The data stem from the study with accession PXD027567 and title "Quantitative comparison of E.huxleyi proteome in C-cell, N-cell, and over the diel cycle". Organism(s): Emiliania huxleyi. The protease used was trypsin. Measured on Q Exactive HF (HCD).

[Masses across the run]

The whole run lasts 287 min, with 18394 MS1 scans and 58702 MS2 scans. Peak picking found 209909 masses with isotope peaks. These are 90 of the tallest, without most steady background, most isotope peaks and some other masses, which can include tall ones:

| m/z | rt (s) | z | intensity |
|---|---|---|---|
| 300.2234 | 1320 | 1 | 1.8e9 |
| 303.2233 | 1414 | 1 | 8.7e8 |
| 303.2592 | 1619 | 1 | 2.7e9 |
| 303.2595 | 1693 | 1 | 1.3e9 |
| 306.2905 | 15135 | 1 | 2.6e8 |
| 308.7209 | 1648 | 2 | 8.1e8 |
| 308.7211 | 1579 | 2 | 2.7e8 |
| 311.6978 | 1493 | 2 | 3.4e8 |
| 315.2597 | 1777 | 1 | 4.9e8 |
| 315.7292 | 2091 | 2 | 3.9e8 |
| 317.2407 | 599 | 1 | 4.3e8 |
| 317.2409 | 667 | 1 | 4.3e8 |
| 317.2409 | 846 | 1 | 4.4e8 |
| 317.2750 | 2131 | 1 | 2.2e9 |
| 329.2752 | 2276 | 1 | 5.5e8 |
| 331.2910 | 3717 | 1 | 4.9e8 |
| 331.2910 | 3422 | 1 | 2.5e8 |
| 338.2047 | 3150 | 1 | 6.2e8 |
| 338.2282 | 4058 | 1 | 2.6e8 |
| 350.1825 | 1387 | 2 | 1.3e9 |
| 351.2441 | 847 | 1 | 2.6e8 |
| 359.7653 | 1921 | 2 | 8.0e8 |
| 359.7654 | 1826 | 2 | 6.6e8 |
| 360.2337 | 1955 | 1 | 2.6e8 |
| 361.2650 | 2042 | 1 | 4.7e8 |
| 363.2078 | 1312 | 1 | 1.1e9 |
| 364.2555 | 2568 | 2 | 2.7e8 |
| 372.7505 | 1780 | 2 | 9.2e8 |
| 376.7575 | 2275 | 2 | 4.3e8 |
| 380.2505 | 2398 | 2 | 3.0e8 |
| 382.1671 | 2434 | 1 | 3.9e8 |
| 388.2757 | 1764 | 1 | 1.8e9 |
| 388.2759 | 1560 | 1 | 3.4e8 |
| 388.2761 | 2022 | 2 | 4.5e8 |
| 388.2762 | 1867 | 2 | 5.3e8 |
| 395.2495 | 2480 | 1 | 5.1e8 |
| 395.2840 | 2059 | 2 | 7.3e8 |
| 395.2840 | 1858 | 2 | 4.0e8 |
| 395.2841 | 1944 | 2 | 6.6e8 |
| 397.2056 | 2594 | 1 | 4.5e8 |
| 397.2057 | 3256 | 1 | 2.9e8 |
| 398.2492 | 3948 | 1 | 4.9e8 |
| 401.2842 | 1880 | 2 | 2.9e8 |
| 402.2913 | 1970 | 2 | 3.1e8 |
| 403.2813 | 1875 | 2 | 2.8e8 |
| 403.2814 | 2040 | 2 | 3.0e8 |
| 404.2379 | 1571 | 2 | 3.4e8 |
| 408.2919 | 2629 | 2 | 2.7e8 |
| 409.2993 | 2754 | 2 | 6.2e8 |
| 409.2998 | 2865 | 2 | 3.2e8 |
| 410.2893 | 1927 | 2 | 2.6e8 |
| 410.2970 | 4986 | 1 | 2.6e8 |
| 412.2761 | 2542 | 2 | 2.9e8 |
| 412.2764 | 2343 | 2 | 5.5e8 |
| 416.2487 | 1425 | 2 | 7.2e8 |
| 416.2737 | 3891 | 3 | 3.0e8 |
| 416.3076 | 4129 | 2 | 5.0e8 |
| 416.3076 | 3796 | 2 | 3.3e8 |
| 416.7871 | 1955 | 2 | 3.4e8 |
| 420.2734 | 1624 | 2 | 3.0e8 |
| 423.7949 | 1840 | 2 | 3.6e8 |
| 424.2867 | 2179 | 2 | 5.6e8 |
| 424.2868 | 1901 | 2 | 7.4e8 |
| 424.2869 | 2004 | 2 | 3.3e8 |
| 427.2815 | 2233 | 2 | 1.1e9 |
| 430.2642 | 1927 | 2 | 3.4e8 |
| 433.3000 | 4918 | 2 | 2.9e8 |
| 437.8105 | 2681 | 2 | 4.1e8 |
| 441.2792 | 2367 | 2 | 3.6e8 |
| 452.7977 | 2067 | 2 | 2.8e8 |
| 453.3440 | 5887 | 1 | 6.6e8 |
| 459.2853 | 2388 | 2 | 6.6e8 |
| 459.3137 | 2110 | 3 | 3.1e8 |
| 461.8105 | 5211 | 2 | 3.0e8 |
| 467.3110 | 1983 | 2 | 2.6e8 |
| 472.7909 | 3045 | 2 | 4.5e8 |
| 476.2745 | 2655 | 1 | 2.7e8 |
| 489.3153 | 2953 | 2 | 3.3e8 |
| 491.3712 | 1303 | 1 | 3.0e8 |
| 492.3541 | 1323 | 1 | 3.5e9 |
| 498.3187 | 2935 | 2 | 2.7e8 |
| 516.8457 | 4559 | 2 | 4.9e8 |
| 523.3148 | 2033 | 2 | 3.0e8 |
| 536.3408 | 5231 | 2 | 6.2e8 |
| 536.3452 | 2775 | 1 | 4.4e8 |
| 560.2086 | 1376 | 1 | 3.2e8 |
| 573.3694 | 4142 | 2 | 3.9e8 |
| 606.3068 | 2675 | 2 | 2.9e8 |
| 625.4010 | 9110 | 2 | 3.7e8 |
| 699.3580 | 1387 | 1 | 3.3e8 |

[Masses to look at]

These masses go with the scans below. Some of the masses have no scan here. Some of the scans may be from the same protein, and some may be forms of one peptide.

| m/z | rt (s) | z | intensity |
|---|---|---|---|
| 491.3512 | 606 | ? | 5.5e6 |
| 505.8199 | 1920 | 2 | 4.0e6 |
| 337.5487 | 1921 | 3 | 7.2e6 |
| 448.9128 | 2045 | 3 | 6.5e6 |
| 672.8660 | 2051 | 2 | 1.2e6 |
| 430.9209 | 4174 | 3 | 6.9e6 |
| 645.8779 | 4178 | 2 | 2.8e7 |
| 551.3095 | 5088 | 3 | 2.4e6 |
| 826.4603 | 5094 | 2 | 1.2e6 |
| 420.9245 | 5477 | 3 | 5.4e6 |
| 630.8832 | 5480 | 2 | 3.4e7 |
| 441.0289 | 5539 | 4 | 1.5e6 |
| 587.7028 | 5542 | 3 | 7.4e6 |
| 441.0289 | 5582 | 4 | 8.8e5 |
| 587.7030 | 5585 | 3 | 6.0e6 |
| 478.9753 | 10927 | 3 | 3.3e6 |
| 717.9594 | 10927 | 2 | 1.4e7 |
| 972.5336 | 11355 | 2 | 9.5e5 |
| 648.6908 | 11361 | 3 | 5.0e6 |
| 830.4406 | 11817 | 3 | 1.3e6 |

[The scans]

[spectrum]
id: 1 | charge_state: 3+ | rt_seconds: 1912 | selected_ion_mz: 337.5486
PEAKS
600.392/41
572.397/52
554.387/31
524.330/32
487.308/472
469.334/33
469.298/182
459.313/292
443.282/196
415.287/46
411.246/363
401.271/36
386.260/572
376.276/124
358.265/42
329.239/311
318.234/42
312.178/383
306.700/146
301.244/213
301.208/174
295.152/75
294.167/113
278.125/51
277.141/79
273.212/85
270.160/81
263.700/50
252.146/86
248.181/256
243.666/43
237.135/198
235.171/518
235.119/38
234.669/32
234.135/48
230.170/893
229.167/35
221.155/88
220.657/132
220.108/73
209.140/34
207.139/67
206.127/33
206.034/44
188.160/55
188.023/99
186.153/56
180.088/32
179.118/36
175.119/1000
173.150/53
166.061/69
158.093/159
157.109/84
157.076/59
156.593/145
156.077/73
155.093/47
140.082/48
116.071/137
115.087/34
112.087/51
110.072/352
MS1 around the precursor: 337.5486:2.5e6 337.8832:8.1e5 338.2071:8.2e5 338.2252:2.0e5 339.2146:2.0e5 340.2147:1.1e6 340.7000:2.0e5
Best match: [+229.1629]-VGTIVHR
Est. probability: 0.99
From: 40S ribosomal protein S4 (EHUX00137_LOCUS34872, A0A6U9DIV9)
Interpreted peaks: Imm-H (110.07), Imm-R-NH3 (112.09), y2^2+ (156.59), y1-H2O (157.11), y1-NH3 (158.09), y1 (175.12), y3^2+ (206.13), internal VH-CO (209.14), cleaved tag (230.17), internal VH (237.14), y2-H2O (294.17), y2-NH3 (295.15), a1 (301.24), y2 (312.18), b1 (329.24), a2 (358.27), b2 (386.26), y3 (411.25), a3 (459.31), b3-H2O (469.30), b3 (487.31), y4 (524.33), a4 (572.40), b4 (600.39)

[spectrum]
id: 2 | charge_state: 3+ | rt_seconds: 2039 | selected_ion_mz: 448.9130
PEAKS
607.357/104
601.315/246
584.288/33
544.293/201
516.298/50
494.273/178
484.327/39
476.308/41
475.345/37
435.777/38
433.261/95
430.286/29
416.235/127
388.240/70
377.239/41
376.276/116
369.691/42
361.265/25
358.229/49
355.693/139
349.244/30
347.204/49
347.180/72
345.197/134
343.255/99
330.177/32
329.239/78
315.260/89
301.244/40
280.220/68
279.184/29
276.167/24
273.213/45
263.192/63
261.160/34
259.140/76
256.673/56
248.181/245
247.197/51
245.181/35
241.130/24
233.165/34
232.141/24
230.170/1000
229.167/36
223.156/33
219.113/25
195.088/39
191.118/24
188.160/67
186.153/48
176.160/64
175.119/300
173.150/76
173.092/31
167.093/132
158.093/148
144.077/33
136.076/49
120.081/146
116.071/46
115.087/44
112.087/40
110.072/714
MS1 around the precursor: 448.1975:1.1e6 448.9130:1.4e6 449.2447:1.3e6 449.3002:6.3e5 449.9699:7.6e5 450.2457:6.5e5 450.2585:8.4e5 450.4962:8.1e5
Best match: [+229.1629]-DAQGHIFATR
Est. probability: 0.99
From: 40S ribosomal protein S4 (EHUX00137_LOCUS34872, A0A6U9DIV9)
Interpreted peaks: Imm-H (110.07), Imm-R-NH3 (112.09), Imm-F (120.08), y1-NH3 (158.09), internal GH-CO (167.09), internal AT (173.09), y1 (175.12), internal FA-CO (191.12), internal GH (195.09), internal FA (219.11), cleaved tag (230.17), internal IF-CO (233.17), y2-NH3 (259.14), internal IF (261.16), y2 (276.17), y3-NH3 (330.18), b1 (345.20), y3 (347.20), b5^2+ (369.69), a2 (388.24), b2 (416.24), y4 (494.27), a3 (516.30), b3 (544.29), b4-NH3 (584.29), b4 (601.32), y5 (607.36)

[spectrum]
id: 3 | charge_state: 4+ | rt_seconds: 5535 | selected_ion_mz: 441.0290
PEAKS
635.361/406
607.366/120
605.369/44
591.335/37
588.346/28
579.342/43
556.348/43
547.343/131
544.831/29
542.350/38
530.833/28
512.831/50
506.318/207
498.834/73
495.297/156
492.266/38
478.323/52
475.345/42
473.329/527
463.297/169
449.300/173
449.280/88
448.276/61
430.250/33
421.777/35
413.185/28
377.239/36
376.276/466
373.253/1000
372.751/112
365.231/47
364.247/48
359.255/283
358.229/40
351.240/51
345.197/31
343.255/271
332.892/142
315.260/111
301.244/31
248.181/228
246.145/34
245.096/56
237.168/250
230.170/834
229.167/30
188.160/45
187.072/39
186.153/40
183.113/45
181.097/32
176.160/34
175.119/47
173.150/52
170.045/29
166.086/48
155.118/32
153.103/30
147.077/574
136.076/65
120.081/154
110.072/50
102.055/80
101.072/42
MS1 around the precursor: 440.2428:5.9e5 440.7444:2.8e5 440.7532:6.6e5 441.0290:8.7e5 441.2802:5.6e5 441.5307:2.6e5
Best match: [+229.1629]-GTK[+229.1629]PM[+15.9949]VSLPK[+229.1629]
Est. probability: 0.99
From: 40S ribosomal protein S4 (EHUX00137_LOCUS34872, A0A6U9DIV9)
Interpreted peaks: cleaved tag (230.17), y2^2+ (237.17), b3-H2O^2+ (364.25), b3^2+ (373.25), y1 (376.28), b4^2+ (421.78), y2 (473.33), b5^2+ (495.30), b6^2+ (544.83), b7-H2O^2+ (579.34), b7^2+ (588.35)

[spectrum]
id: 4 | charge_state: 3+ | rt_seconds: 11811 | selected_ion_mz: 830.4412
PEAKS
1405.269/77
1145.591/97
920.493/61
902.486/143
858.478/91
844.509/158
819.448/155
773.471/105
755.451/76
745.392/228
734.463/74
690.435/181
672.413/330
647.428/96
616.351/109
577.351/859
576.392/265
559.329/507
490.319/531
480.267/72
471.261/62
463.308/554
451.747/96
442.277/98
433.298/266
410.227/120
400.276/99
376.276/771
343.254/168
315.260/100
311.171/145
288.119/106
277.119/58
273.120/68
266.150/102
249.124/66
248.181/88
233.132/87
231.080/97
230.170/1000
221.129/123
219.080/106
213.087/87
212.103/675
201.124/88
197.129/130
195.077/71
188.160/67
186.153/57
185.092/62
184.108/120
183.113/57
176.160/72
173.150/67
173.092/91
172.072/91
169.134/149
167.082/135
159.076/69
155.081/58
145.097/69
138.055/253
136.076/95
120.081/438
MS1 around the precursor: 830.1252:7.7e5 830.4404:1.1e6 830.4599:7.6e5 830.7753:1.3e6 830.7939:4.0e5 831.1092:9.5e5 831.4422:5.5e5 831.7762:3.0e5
Best match: [+229.1629]-ITDIM[+15.9949]TFETGNIAM[+15.9949]ISGGK[+229.1629]
Est. probability: 0.99
From: 40S ribosomal protein S4 (EHUX00137_LOCUS34872, A0A6U9DIV9)
Interpreted peaks: Imm-F (120.08), cleaved tag (230.17), internal TGN (273.12), internal ETG (288.12), a1 (315.26), b1 (343.25), y1 (376.28), y2 (433.30), y3 (490.32), b3 (559.33), y4 (577.35), b4 (672.41), y5 (690.44), b5-CH4SO (755.45), y6-CH4SO (773.47), b5 (819.45), y7-CH4SO (844.51), b6-H2O (902.49), b6 (920.49)
Probable co-eluting peptide: [+229.1629]-LGSEEITADIPNVGESALSK[+229.1629] (3+), giving b2 (400.28), y2 (463.31), y3 (576.39), b4 (616.35), y4 (647.43), y5 (734.46), b5 (745.39), b6 (858.48), b9 (1145.59)

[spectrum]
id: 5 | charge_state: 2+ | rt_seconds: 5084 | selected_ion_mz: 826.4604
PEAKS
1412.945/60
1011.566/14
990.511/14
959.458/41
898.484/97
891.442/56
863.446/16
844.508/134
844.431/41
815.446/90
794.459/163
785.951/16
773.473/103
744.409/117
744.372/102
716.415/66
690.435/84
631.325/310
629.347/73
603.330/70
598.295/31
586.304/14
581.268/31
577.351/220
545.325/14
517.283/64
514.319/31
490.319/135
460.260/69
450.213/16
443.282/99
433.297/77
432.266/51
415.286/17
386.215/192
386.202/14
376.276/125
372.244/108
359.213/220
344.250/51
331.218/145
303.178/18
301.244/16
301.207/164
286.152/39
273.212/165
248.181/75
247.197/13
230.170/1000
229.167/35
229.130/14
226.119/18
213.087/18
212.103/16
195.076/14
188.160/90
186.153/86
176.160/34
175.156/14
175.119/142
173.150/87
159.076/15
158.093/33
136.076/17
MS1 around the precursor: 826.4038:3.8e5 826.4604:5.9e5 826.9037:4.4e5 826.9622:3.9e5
Against scan 4, this peptide measures about 837.40 Da lighter. Recurring here: that scan's y1, y2, y3, y4 and y5.
Best match: [+229.1629]-ETGNIAM[+15.9949]ISGGK[+229.1629]
Est. probability: 0.99
From: 40S ribosomal protein S4 (EHUX00137_LOCUS34872, A0A6U9DIV9)
Interpreted peaks: cleaved tag (230.17), a1 (331.22), b1 (359.21), y1 (376.28), internal TGNI (386.20), y2-H2O (415.29), a2 (432.27), y2 (433.30), b2 (460.26), y3 (490.32), b3 (517.28), y4 (577.35), a4 (603.33), b4 (631.33), y5 (690.44), a5 (716.42), b5 (744.41), y6-CH4SO (773.47), precursor-CH4SO^2+ (794.46), b6 (815.45), y7-CH4SO (844.51), b7-CH4SO (898.48), b8-CH4SO (1011.57)

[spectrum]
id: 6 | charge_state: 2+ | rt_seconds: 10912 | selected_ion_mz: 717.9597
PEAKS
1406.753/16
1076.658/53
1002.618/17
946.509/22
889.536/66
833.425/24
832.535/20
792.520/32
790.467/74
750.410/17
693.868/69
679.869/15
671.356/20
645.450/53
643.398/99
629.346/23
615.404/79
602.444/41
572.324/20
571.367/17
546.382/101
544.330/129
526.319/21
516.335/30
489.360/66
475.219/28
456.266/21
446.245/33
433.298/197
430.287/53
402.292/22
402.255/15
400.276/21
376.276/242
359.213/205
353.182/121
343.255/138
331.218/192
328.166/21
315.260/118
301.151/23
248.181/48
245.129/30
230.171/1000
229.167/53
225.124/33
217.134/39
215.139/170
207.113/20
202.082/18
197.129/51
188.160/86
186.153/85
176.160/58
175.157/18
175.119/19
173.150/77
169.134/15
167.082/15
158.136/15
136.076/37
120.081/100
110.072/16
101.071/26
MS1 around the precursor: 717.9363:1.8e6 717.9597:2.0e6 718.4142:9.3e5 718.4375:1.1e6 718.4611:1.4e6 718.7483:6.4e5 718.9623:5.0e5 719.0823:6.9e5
Best match: [+229.1629]-LSNVFVIGK[+229.1629]
Est. probability: 0.99
From: 40S ribosomal protein S4 (EHUX00137_LOCUS34872, A0A6U9DIV9)
Interpreted peaks: Imm-F (120.08), cleaved tag (230.17), internal SNV (301.15), a1 (315.26), b1 (343.26), y1 (376.28), a2 (402.29), b2 (430.29), y2 (433.30), a3 (516.34), b3-H2O (526.32), b3 (544.33), y3 (546.38), a4 (615.40), b4 (643.40), y4 (645.45), b5 (790.47), y5 (792.52), b6 (889.54), b7 (1002.62)
Probable co-eluting peptide: [+229.1629]-EPFTELLK[+229.1629] (2+), giving b2 (456.27), y2 (489.36), y3 (602.44), y5 (832.54), b5 (833.43), b6 (946.51), y7 (1076.66)

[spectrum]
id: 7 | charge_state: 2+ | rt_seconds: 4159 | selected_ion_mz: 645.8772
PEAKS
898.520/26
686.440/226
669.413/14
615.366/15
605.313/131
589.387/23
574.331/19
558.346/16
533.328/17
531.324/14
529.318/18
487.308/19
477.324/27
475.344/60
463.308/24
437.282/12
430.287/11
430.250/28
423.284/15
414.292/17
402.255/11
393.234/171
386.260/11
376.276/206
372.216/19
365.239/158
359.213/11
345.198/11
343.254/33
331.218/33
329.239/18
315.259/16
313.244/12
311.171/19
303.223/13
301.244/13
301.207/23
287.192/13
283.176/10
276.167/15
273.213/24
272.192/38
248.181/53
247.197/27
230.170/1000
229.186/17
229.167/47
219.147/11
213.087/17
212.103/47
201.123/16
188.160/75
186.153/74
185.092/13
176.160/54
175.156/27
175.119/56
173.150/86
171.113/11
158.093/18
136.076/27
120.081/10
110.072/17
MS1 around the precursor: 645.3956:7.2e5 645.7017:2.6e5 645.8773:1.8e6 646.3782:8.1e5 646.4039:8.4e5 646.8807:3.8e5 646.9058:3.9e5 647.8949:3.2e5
Best match: [+229.1629]-YPDPNVK[+229.1629]
Est. probability: 0.95
From: 40S ribosomal protein S4 (EHUX00137_LOCUS34872, A0A6U9DIV9)
Interpreted peaks: Imm-Y (136.08), cleaved tag (230.17), internal PNV (311.17), a1 (365.24), y1 (376.28), b1 (393.23), y2 (475.34), y3 (589.39), b3 (605.31), y4-NH3 (669.41), y4 (686.44), y6 (898.52)

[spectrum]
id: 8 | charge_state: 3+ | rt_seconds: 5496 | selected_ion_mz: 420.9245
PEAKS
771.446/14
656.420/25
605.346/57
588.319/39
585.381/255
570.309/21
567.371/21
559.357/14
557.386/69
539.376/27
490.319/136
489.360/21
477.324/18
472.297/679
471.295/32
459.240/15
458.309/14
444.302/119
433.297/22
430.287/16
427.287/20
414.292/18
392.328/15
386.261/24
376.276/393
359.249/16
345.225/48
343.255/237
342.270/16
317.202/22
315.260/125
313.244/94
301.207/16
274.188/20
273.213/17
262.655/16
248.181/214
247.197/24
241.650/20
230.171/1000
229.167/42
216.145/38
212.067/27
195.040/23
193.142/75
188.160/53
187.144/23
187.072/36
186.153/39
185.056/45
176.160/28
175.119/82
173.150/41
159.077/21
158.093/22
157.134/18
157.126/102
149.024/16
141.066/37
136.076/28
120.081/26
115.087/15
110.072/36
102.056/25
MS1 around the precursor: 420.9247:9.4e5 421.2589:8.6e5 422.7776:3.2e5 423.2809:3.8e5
Best match: [+229.1629]-IELADNK[+229.1629]
Est. probability: 0.98
From: 40S ribosomal protein S4 (EHUX00137_LOCUS34872, A0A6U9DIV9)
Interpreted peaks: Imm-E (102.06), internal AD-CO (159.08), internal AD (187.07), cleaved tag (230.17), a1 (315.26), b1 (343.26), y1-NH3 (359.25), y1 (376.28), a2 (444.30), b2 (472.30), y2 (490.32), a3 (557.39), b3-H2O (567.37), b3 (585.38), y3-NH3 (588.32), y3 (605.35), b4 (656.42), b5 (771.45)

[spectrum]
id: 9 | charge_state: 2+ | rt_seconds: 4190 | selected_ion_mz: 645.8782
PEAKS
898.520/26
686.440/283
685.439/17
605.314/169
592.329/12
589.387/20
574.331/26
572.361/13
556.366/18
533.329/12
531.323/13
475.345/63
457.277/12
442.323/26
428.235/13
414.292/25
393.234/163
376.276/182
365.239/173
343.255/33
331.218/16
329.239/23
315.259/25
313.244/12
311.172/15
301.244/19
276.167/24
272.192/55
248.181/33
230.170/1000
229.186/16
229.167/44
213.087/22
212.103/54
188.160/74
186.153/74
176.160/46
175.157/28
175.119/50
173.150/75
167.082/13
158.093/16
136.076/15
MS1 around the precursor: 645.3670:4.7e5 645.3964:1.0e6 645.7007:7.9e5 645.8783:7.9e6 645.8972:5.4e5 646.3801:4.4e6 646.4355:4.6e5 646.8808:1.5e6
The same precursor as scan 7. The peaks in common include scan 7's b1, b3, y1, y2, y3, y4 and y6.
Best match: [+229.1629]-YPDPNVK[+229.1629]
Est. probability: 0.98
From: 40S ribosomal protein S4 (EHUX00137_LOCUS34872, A0A6U9DIV9)
Interpreted peaks: Imm-Y (136.08), cleaved tag (230.17), internal PNV (311.17), a1 (365.24), y1 (376.28), b1 (393.23), y2 (475.35), y3-NH3 (572.36), y3 (589.39), b3 (605.31), y4 (686.44), y6 (898.52)

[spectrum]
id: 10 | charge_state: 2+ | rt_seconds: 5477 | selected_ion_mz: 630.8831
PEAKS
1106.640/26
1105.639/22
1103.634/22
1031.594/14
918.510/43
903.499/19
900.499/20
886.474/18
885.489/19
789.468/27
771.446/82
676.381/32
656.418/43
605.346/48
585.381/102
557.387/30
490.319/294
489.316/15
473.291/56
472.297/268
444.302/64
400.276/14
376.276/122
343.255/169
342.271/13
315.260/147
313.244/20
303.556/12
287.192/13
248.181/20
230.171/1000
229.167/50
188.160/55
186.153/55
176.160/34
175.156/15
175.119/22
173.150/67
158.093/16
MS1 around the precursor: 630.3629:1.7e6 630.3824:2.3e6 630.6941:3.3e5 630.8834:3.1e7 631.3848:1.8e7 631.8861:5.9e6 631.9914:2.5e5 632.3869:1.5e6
Same neutral mass as scan 8, in a different charge state and at about the same time. The peaks in common include scan 8's b1, b2, b3, b4, b5, y1, y2 and y3.
Best match: [+229.1629]-IELADNK[+229.1629]
Est. probability: 0.99
From: 40S ribosomal protein S4 (EHUX00137_LOCUS34872, A0A6U9DIV9)
Interpreted peaks: cleaved tag (230.17), a1 (315.26), b1 (343.26), y1 (376.28), a2 (444.30), b2 (472.30), y2-NH3 (473.29), y2 (490.32), a3 (557.39), b3 (585.38), y3 (605.35), b4 (656.42), y4 (676.38), b5 (771.45), y5 (789.47), b6 (885.49), y6-H2O (900.50), y6 (918.51)

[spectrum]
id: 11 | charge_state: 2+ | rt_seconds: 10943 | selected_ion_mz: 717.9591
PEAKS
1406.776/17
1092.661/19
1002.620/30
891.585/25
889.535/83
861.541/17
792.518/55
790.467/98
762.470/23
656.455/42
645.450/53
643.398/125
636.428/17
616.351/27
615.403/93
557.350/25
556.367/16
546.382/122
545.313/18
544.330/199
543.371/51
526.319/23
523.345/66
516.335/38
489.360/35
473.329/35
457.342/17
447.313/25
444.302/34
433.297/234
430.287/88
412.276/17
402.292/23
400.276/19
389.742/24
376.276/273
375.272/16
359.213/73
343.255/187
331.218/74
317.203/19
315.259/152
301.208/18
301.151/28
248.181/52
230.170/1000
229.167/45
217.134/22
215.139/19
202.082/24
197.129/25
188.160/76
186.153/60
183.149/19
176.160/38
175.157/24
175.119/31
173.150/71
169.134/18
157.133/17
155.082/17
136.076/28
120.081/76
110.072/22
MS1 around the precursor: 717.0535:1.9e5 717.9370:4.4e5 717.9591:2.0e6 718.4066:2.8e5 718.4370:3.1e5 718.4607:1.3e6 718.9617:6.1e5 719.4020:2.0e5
The same precursor as scan 6. Shared peaks include scan 6's b5, b6, b7, y1, y2, y3, y4 and y5.
Best match: [+229.1629]-LSNVFVIGK[+229.1629]
Est. probability: 0.99
From: 40S ribosomal protein S4 (EHUX00137_LOCUS34872, A0A6U9DIV9)
Interpreted peaks: Imm-F (120.08), internal SN (202.08), cleaved tag (230.17), internal SNV (301.15), a1 (315.26), b1 (343.26), y1 (376.28), a2 (402.29), b2-H2O (412.28), b2 (430.29), y2 (433.30), a3 (516.34), b3-H2O (526.32), b3 (544.33), y3 (546.38), a4 (615.40), b4 (643.40), y4 (645.45), a5 (762.47), b5 (790.47), y5 (792.52), a6 (861.54), b6 (889.54), y6 (891.59), b7 (1002.62), y8 (1092.66)

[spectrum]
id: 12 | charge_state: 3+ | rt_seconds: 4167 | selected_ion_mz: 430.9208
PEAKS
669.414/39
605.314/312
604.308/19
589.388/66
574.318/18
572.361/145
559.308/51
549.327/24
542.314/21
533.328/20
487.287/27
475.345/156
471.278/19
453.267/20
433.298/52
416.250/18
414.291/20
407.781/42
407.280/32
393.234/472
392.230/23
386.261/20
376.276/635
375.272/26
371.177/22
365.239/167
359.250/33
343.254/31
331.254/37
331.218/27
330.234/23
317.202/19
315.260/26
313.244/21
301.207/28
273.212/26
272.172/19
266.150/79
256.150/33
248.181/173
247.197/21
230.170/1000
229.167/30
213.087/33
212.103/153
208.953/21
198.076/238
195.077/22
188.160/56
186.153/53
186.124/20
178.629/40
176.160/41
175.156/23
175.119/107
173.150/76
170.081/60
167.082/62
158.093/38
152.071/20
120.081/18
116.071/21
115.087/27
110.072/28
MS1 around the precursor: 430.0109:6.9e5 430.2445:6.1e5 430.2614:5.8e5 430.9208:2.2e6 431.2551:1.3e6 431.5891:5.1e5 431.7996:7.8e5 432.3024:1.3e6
Same neutral mass as scan 7, at another charge and at about the same time. Shared peaks include that scan's b1, b3, y1, y2 and y3.
Best match: [+229.1629]-YPDPNVK[+229.1629]
Est. probability: 0.95
From: 40S ribosomal protein S4 (EHUX00137_LOCUS34872, A0A6U9DIV9)
Interpreted peaks: cleaved tag (230.17), y1-NH3 (359.25), a1 (365.24), y1 (376.28), y5-H2O^2+ (392.23), b1 (393.23), y2 (475.35), y3-NH3 (572.36), y3 (589.39), b3 (605.31), y4-NH3 (669.41)

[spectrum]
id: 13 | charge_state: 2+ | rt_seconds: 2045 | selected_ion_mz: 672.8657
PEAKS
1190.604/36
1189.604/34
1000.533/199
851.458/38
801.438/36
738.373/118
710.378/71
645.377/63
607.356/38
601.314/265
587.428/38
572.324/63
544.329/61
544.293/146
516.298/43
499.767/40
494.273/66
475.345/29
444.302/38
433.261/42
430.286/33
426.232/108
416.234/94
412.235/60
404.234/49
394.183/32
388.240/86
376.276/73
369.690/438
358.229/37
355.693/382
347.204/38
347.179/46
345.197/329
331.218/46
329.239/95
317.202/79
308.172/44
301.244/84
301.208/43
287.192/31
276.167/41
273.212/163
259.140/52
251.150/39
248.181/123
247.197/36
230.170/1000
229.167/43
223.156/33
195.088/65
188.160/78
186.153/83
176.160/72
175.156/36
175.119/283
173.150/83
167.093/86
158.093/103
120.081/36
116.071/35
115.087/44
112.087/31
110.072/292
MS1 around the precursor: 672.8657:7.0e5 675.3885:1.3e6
The same neutral mass as scan 2, at another charge and at about the same time. Shared peaks include scan 2's b3, b4, b5^2+, y1, y2, y3, y4 and y5.
Best match: [+229.1629]-DAQGHIFATR
Est. probability: 0.99
From: 40S ribosomal protein S4 (EHUX00137_LOCUS34872, A0A6U9DIV9)
Interpreted peaks: Imm-H (110.07), Imm-R-NH3 (112.09), Imm-F (120.08), y1-NH3 (158.09), internal GH-CO (167.09), y1 (175.12), internal GH (195.09), internal HI-CO (223.16), cleaved tag (230.17), internal HI (251.15), y2-NH3 (259.14), y2 (276.17), internal GHI (308.17), a1 (317.20), b1 (345.20), y3 (347.20), b5^2+ (369.69), a2 (388.24), internal AQGH (394.18), b2 (416.23), b6^2+ (426.23), y4 (494.27), b7^2+ (499.77), a3 (516.30), b3 (544.29), b4 (601.31), y5 (607.36), a5 (710.38), b5 (738.37), y7 (801.44), b6 (851.46), y9 (1000.53)

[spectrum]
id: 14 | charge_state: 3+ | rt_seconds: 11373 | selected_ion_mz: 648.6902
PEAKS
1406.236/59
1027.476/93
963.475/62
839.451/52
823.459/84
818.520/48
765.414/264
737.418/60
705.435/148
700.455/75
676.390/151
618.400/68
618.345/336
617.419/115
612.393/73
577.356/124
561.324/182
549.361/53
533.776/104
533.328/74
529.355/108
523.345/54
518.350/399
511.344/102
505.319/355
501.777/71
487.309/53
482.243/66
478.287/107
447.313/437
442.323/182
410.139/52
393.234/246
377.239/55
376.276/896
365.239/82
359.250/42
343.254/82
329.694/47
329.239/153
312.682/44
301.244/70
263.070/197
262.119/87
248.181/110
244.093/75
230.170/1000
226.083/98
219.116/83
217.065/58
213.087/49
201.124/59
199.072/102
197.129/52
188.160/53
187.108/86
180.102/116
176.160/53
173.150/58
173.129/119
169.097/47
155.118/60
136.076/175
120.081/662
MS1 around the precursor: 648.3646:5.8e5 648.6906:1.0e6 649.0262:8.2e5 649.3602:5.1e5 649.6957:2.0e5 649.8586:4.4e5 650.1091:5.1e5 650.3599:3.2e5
Best match: [+229.1629]-YPAGFM[+15.9949]DVISIEK[+229.1629]
Est. probability: 0.99
From: 40S ribosomal protein S4 (EHUX00137_LOCUS34872, A0A6U9DIV9)
Interpreted peaks: Imm-F (120.08), Imm-Y (136.08), cleaved tag (230.17), y1-NH3 (359.25), a1 (365.24), y1 (376.28), b1 (393.23), internal FM[+15.9949]D (410.14), y2-H2O (487.31), y2 (505.32), a3 (533.33), b3 (561.32), b4 (618.35), y3 (618.40), y4 (705.44), a5 (737.42), b5 (765.41), y5 (818.52), b7-CH4SO (963.48), b7 (1027.48)

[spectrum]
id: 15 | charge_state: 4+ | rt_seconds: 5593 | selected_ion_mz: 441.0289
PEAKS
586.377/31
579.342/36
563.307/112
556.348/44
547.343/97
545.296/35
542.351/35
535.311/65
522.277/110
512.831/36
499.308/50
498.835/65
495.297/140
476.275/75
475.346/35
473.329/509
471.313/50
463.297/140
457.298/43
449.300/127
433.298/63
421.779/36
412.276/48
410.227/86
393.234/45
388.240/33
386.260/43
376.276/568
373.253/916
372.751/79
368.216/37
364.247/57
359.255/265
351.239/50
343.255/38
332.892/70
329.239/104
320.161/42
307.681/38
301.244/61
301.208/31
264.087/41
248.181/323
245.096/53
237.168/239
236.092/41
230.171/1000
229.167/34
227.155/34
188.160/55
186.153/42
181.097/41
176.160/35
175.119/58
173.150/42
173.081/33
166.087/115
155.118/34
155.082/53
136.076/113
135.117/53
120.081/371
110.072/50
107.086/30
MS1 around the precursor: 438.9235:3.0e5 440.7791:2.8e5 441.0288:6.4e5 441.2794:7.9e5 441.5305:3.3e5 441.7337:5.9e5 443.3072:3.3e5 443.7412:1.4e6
The same precursor as scan 3. The peaks in common include that scan's b3^2+, b4^2+, b5^2+, y1, y2 and y2^2+.
Best match: [+229.1629]-GTK[+229.1629]PM[+15.9949]VSLPK[+229.1629]
Est. probability: 0.99
From: 40S ribosomal protein S4 (EHUX00137_LOCUS34872, A0A6U9DIV9)
Interpreted peaks: cleaved tag (230.17), y2^2+ (237.17), b3-H2O^2+ (364.25), b3^2+ (373.25), y1 (376.28), b2 (388.24), b4^2+ (421.78), y2 (473.33), b5^2+ (495.30), b7-H2O^2+ (579.34)

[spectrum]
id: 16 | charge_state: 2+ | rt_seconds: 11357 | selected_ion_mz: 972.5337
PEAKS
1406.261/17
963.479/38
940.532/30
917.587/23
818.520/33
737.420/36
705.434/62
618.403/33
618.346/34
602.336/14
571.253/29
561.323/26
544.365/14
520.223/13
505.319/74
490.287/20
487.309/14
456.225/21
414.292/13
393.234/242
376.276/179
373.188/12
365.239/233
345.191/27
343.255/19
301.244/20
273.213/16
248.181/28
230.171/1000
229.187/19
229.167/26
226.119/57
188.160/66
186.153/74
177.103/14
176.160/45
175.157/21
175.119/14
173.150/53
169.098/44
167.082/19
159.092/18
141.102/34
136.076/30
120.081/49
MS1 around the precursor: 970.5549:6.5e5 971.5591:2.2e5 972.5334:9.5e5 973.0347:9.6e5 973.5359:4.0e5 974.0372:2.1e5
Same neutral mass as scan 14, at another charge and at about the same time. The peaks in common include that scan's b1, b3, b4, y1, y2, y3, y4 and y5.
Best match: [+229.1629]-YPAGFM[+15.9949]DVISIEK[+229.1629]
Est. probability: 0.99
From: 40S ribosomal protein S4 (EHUX00137_LOCUS34872, A0A6U9DIV9)
Interpreted peaks: Imm-F (120.08), Imm-Y (136.08), internal PAG (226.12), cleaved tag (230.17), a1 (365.24), internal PAGF (373.19), y1 (376.28), b1 (393.23), y2-H2O (487.31), b2 (490.29), y2 (505.32), internal PAGFM[+15.9949] (520.22), b3 (561.32), b4 (618.35), y3 (618.40), y4 (705.43), y5 (818.52), y6 (917.59), precursor-CH4SO^2+ (940.53), b7-CH4SO (963.48)

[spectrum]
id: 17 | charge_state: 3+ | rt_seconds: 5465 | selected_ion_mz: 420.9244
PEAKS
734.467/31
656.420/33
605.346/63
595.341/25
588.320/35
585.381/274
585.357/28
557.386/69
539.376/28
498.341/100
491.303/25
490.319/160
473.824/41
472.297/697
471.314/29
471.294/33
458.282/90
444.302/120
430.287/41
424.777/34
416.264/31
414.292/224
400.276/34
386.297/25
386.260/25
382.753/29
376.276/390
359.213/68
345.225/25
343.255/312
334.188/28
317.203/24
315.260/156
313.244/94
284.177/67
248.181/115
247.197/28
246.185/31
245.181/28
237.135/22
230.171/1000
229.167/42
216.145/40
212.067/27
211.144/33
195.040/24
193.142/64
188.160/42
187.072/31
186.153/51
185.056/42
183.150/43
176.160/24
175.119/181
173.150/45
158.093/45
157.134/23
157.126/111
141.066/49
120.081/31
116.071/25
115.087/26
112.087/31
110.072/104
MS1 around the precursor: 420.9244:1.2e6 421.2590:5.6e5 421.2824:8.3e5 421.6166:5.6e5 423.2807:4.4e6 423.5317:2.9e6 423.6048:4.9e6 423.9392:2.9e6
The same neutral mass as scan 10, at another charge and at about the same time. Shared peaks include that scan's b1, b2, b3, b4, y1, y2 and y3.
Best match: [+229.1629]-IELADNK[+229.1629]
Est. probability: 0.98
From: 40S ribosomal protein S4 (EHUX00137_LOCUS34872, A0A6U9DIV9)
Interpreted peaks: cleaved tag (230.17), a1 (315.26), b1 (343.26), y1 (376.28), a2 (444.30), b2 (472.30), y2 (490.32), a3 (557.39), b3 (585.38), y3-NH3 (588.32), y3 (605.35), b4 (656.42)

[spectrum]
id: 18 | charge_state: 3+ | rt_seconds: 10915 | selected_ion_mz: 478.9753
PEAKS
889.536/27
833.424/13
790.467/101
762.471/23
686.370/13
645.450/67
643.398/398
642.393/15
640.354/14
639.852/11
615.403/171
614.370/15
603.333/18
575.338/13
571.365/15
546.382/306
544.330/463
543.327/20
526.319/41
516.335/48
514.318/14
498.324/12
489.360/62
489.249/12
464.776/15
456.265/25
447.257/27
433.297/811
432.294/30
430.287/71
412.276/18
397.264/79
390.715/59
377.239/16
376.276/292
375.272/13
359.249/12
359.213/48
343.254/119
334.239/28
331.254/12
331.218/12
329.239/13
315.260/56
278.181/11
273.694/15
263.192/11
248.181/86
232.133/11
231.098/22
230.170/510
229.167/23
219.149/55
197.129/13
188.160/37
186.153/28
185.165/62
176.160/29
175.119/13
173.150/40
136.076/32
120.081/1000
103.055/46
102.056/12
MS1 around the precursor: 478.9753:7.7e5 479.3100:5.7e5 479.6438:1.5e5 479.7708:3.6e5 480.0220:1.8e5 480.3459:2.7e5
Same neutral mass as scan 11, at another charge and at about the same time. Shared peaks include scan 11's b3, b4, b5, b6, y1, y2, y3 and y4.
Best match: [+229.1629]-LSNVFVIGK[+229.1629]
Est. probability: 0.99
From: 40S ribosomal protein S4 (EHUX00137_LOCUS34872, A0A6U9DIV9)
Interpreted peaks: Imm-F (120.08), cleaved tag (230.17), y3^2+ (273.69), a1 (315.26), b1 (343.25), y1-NH3 (359.25), y1 (376.28), b2-H2O (412.28), b2 (430.29), y2 (433.30), a3 (516.34), b3-H2O (526.32), b3 (544.33), y3 (546.38), a4 (615.40), b4 (643.40), y4 (645.45), a5 (762.47), b5 (790.47), b6 (889.54)

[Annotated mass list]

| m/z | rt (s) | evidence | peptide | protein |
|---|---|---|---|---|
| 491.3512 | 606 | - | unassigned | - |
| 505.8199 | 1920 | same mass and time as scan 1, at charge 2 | [+229.1629]-VGTIVHR | 40S ribosomal protein S4 (A0A6U9DIV9) |
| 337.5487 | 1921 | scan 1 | [+229.1629]-VGTIVHR | 40S ribosomal protein S4 (A0A6U9DIV9) |
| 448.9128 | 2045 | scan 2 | [+229.1629]-DAQGHIFATR | 40S ribosomal protein S4 (A0A6U9DIV9) |
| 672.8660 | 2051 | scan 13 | [+229.1629]-DAQGHIFATR | 40S ribosomal protein S4 (A0A6U9DIV9) |
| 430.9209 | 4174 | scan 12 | [+229.1629]-YPDPNVK[+229.1629] | 40S ribosomal protein S4 (A0A6U9DIV9) |
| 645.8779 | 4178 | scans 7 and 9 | [+229.1629]-YPDPNVK[+229.1629] | 40S ribosomal protein S4 (A0A6U9DIV9) |
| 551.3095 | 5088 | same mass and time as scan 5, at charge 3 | [+229.1629]-ETGNIAM[+15.9949]ISGGK[+229.1629] | 40S ribosomal protein S4 (A0A6U9DIV9) |
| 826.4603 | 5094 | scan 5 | [+229.1629]-ETGNIAM[+15.9949]ISGGK[+229.1629] | 40S ribosomal protein S4 (A0A6U9DIV9) |
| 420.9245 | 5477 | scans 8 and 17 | [+229.1629]-IELADNK[+229.1629] | 40S ribosomal protein S4 (A0A6U9DIV9) |
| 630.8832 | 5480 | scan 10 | [+229.1629]-IELADNK[+229.1629] | 40S ribosomal protein S4 (A0A6U9DIV9) |
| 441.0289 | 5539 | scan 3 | [+229.1629]-GTK[+229.1629]PM[+15.9949]VSLPK[+229.1629] | 40S ribosomal protein S4 (A0A6U9DIV9) |
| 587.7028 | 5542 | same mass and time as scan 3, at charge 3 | [+229.1629]-GTK[+229.1629]PM[+15.9949]VSLPK[+229.1629] | 40S ribosomal protein S4 (A0A6U9DIV9) |
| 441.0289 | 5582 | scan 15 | [+229.1629]-GTK[+229.1629]PM[+15.9949]VSLPK[+229.1629] | 40S ribosomal protein S4 (A0A6U9DIV9) |
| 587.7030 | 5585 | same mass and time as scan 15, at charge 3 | [+229.1629]-GTK[+229.1629]PM[+15.9949]VSLPK[+229.1629] | 40S ribosomal protein S4 (A0A6U9DIV9) |
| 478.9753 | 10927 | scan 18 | [+229.1629]-LSNVFVIGK[+229.1629] | 40S ribosomal protein S4 (A0A6U9DIV9) |
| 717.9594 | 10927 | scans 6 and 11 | [+229.1629]-LSNVFVIGK[+229.1629] | 40S ribosomal protein S4 (A0A6U9DIV9) |
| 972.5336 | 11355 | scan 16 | [+229.1629]-YPAGFM[+15.9949]DVISIEK[+229.1629] | 40S ribosomal protein S4 (A0A6U9DIV9) |
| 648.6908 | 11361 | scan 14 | [+229.1629]-YPAGFM[+15.9949]DVISIEK[+229.1629] | 40S ribosomal protein S4 (A0A6U9DIV9) |
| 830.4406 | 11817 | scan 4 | [+229.1629]-ITDIM[+15.9949]TFETGNIAM[+15.9949]ISGGK[+229.1629] | 40S ribosomal protein S4 (A0A6U9DIV9) |

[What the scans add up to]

- Scans 1, 2, 3, 4, 5, 6, 7, 8, 9, 10, 11, 12, 13, 14, 15, 16, 17 and 18: 9 peptides of 40S ribosomal protein S4 (EHUX00137_LOCUS34872, A0A6U9DIV9). These scans cover residues 82-94, 149-155, 162-187, 192-198 and 212-240 of its 259 residues.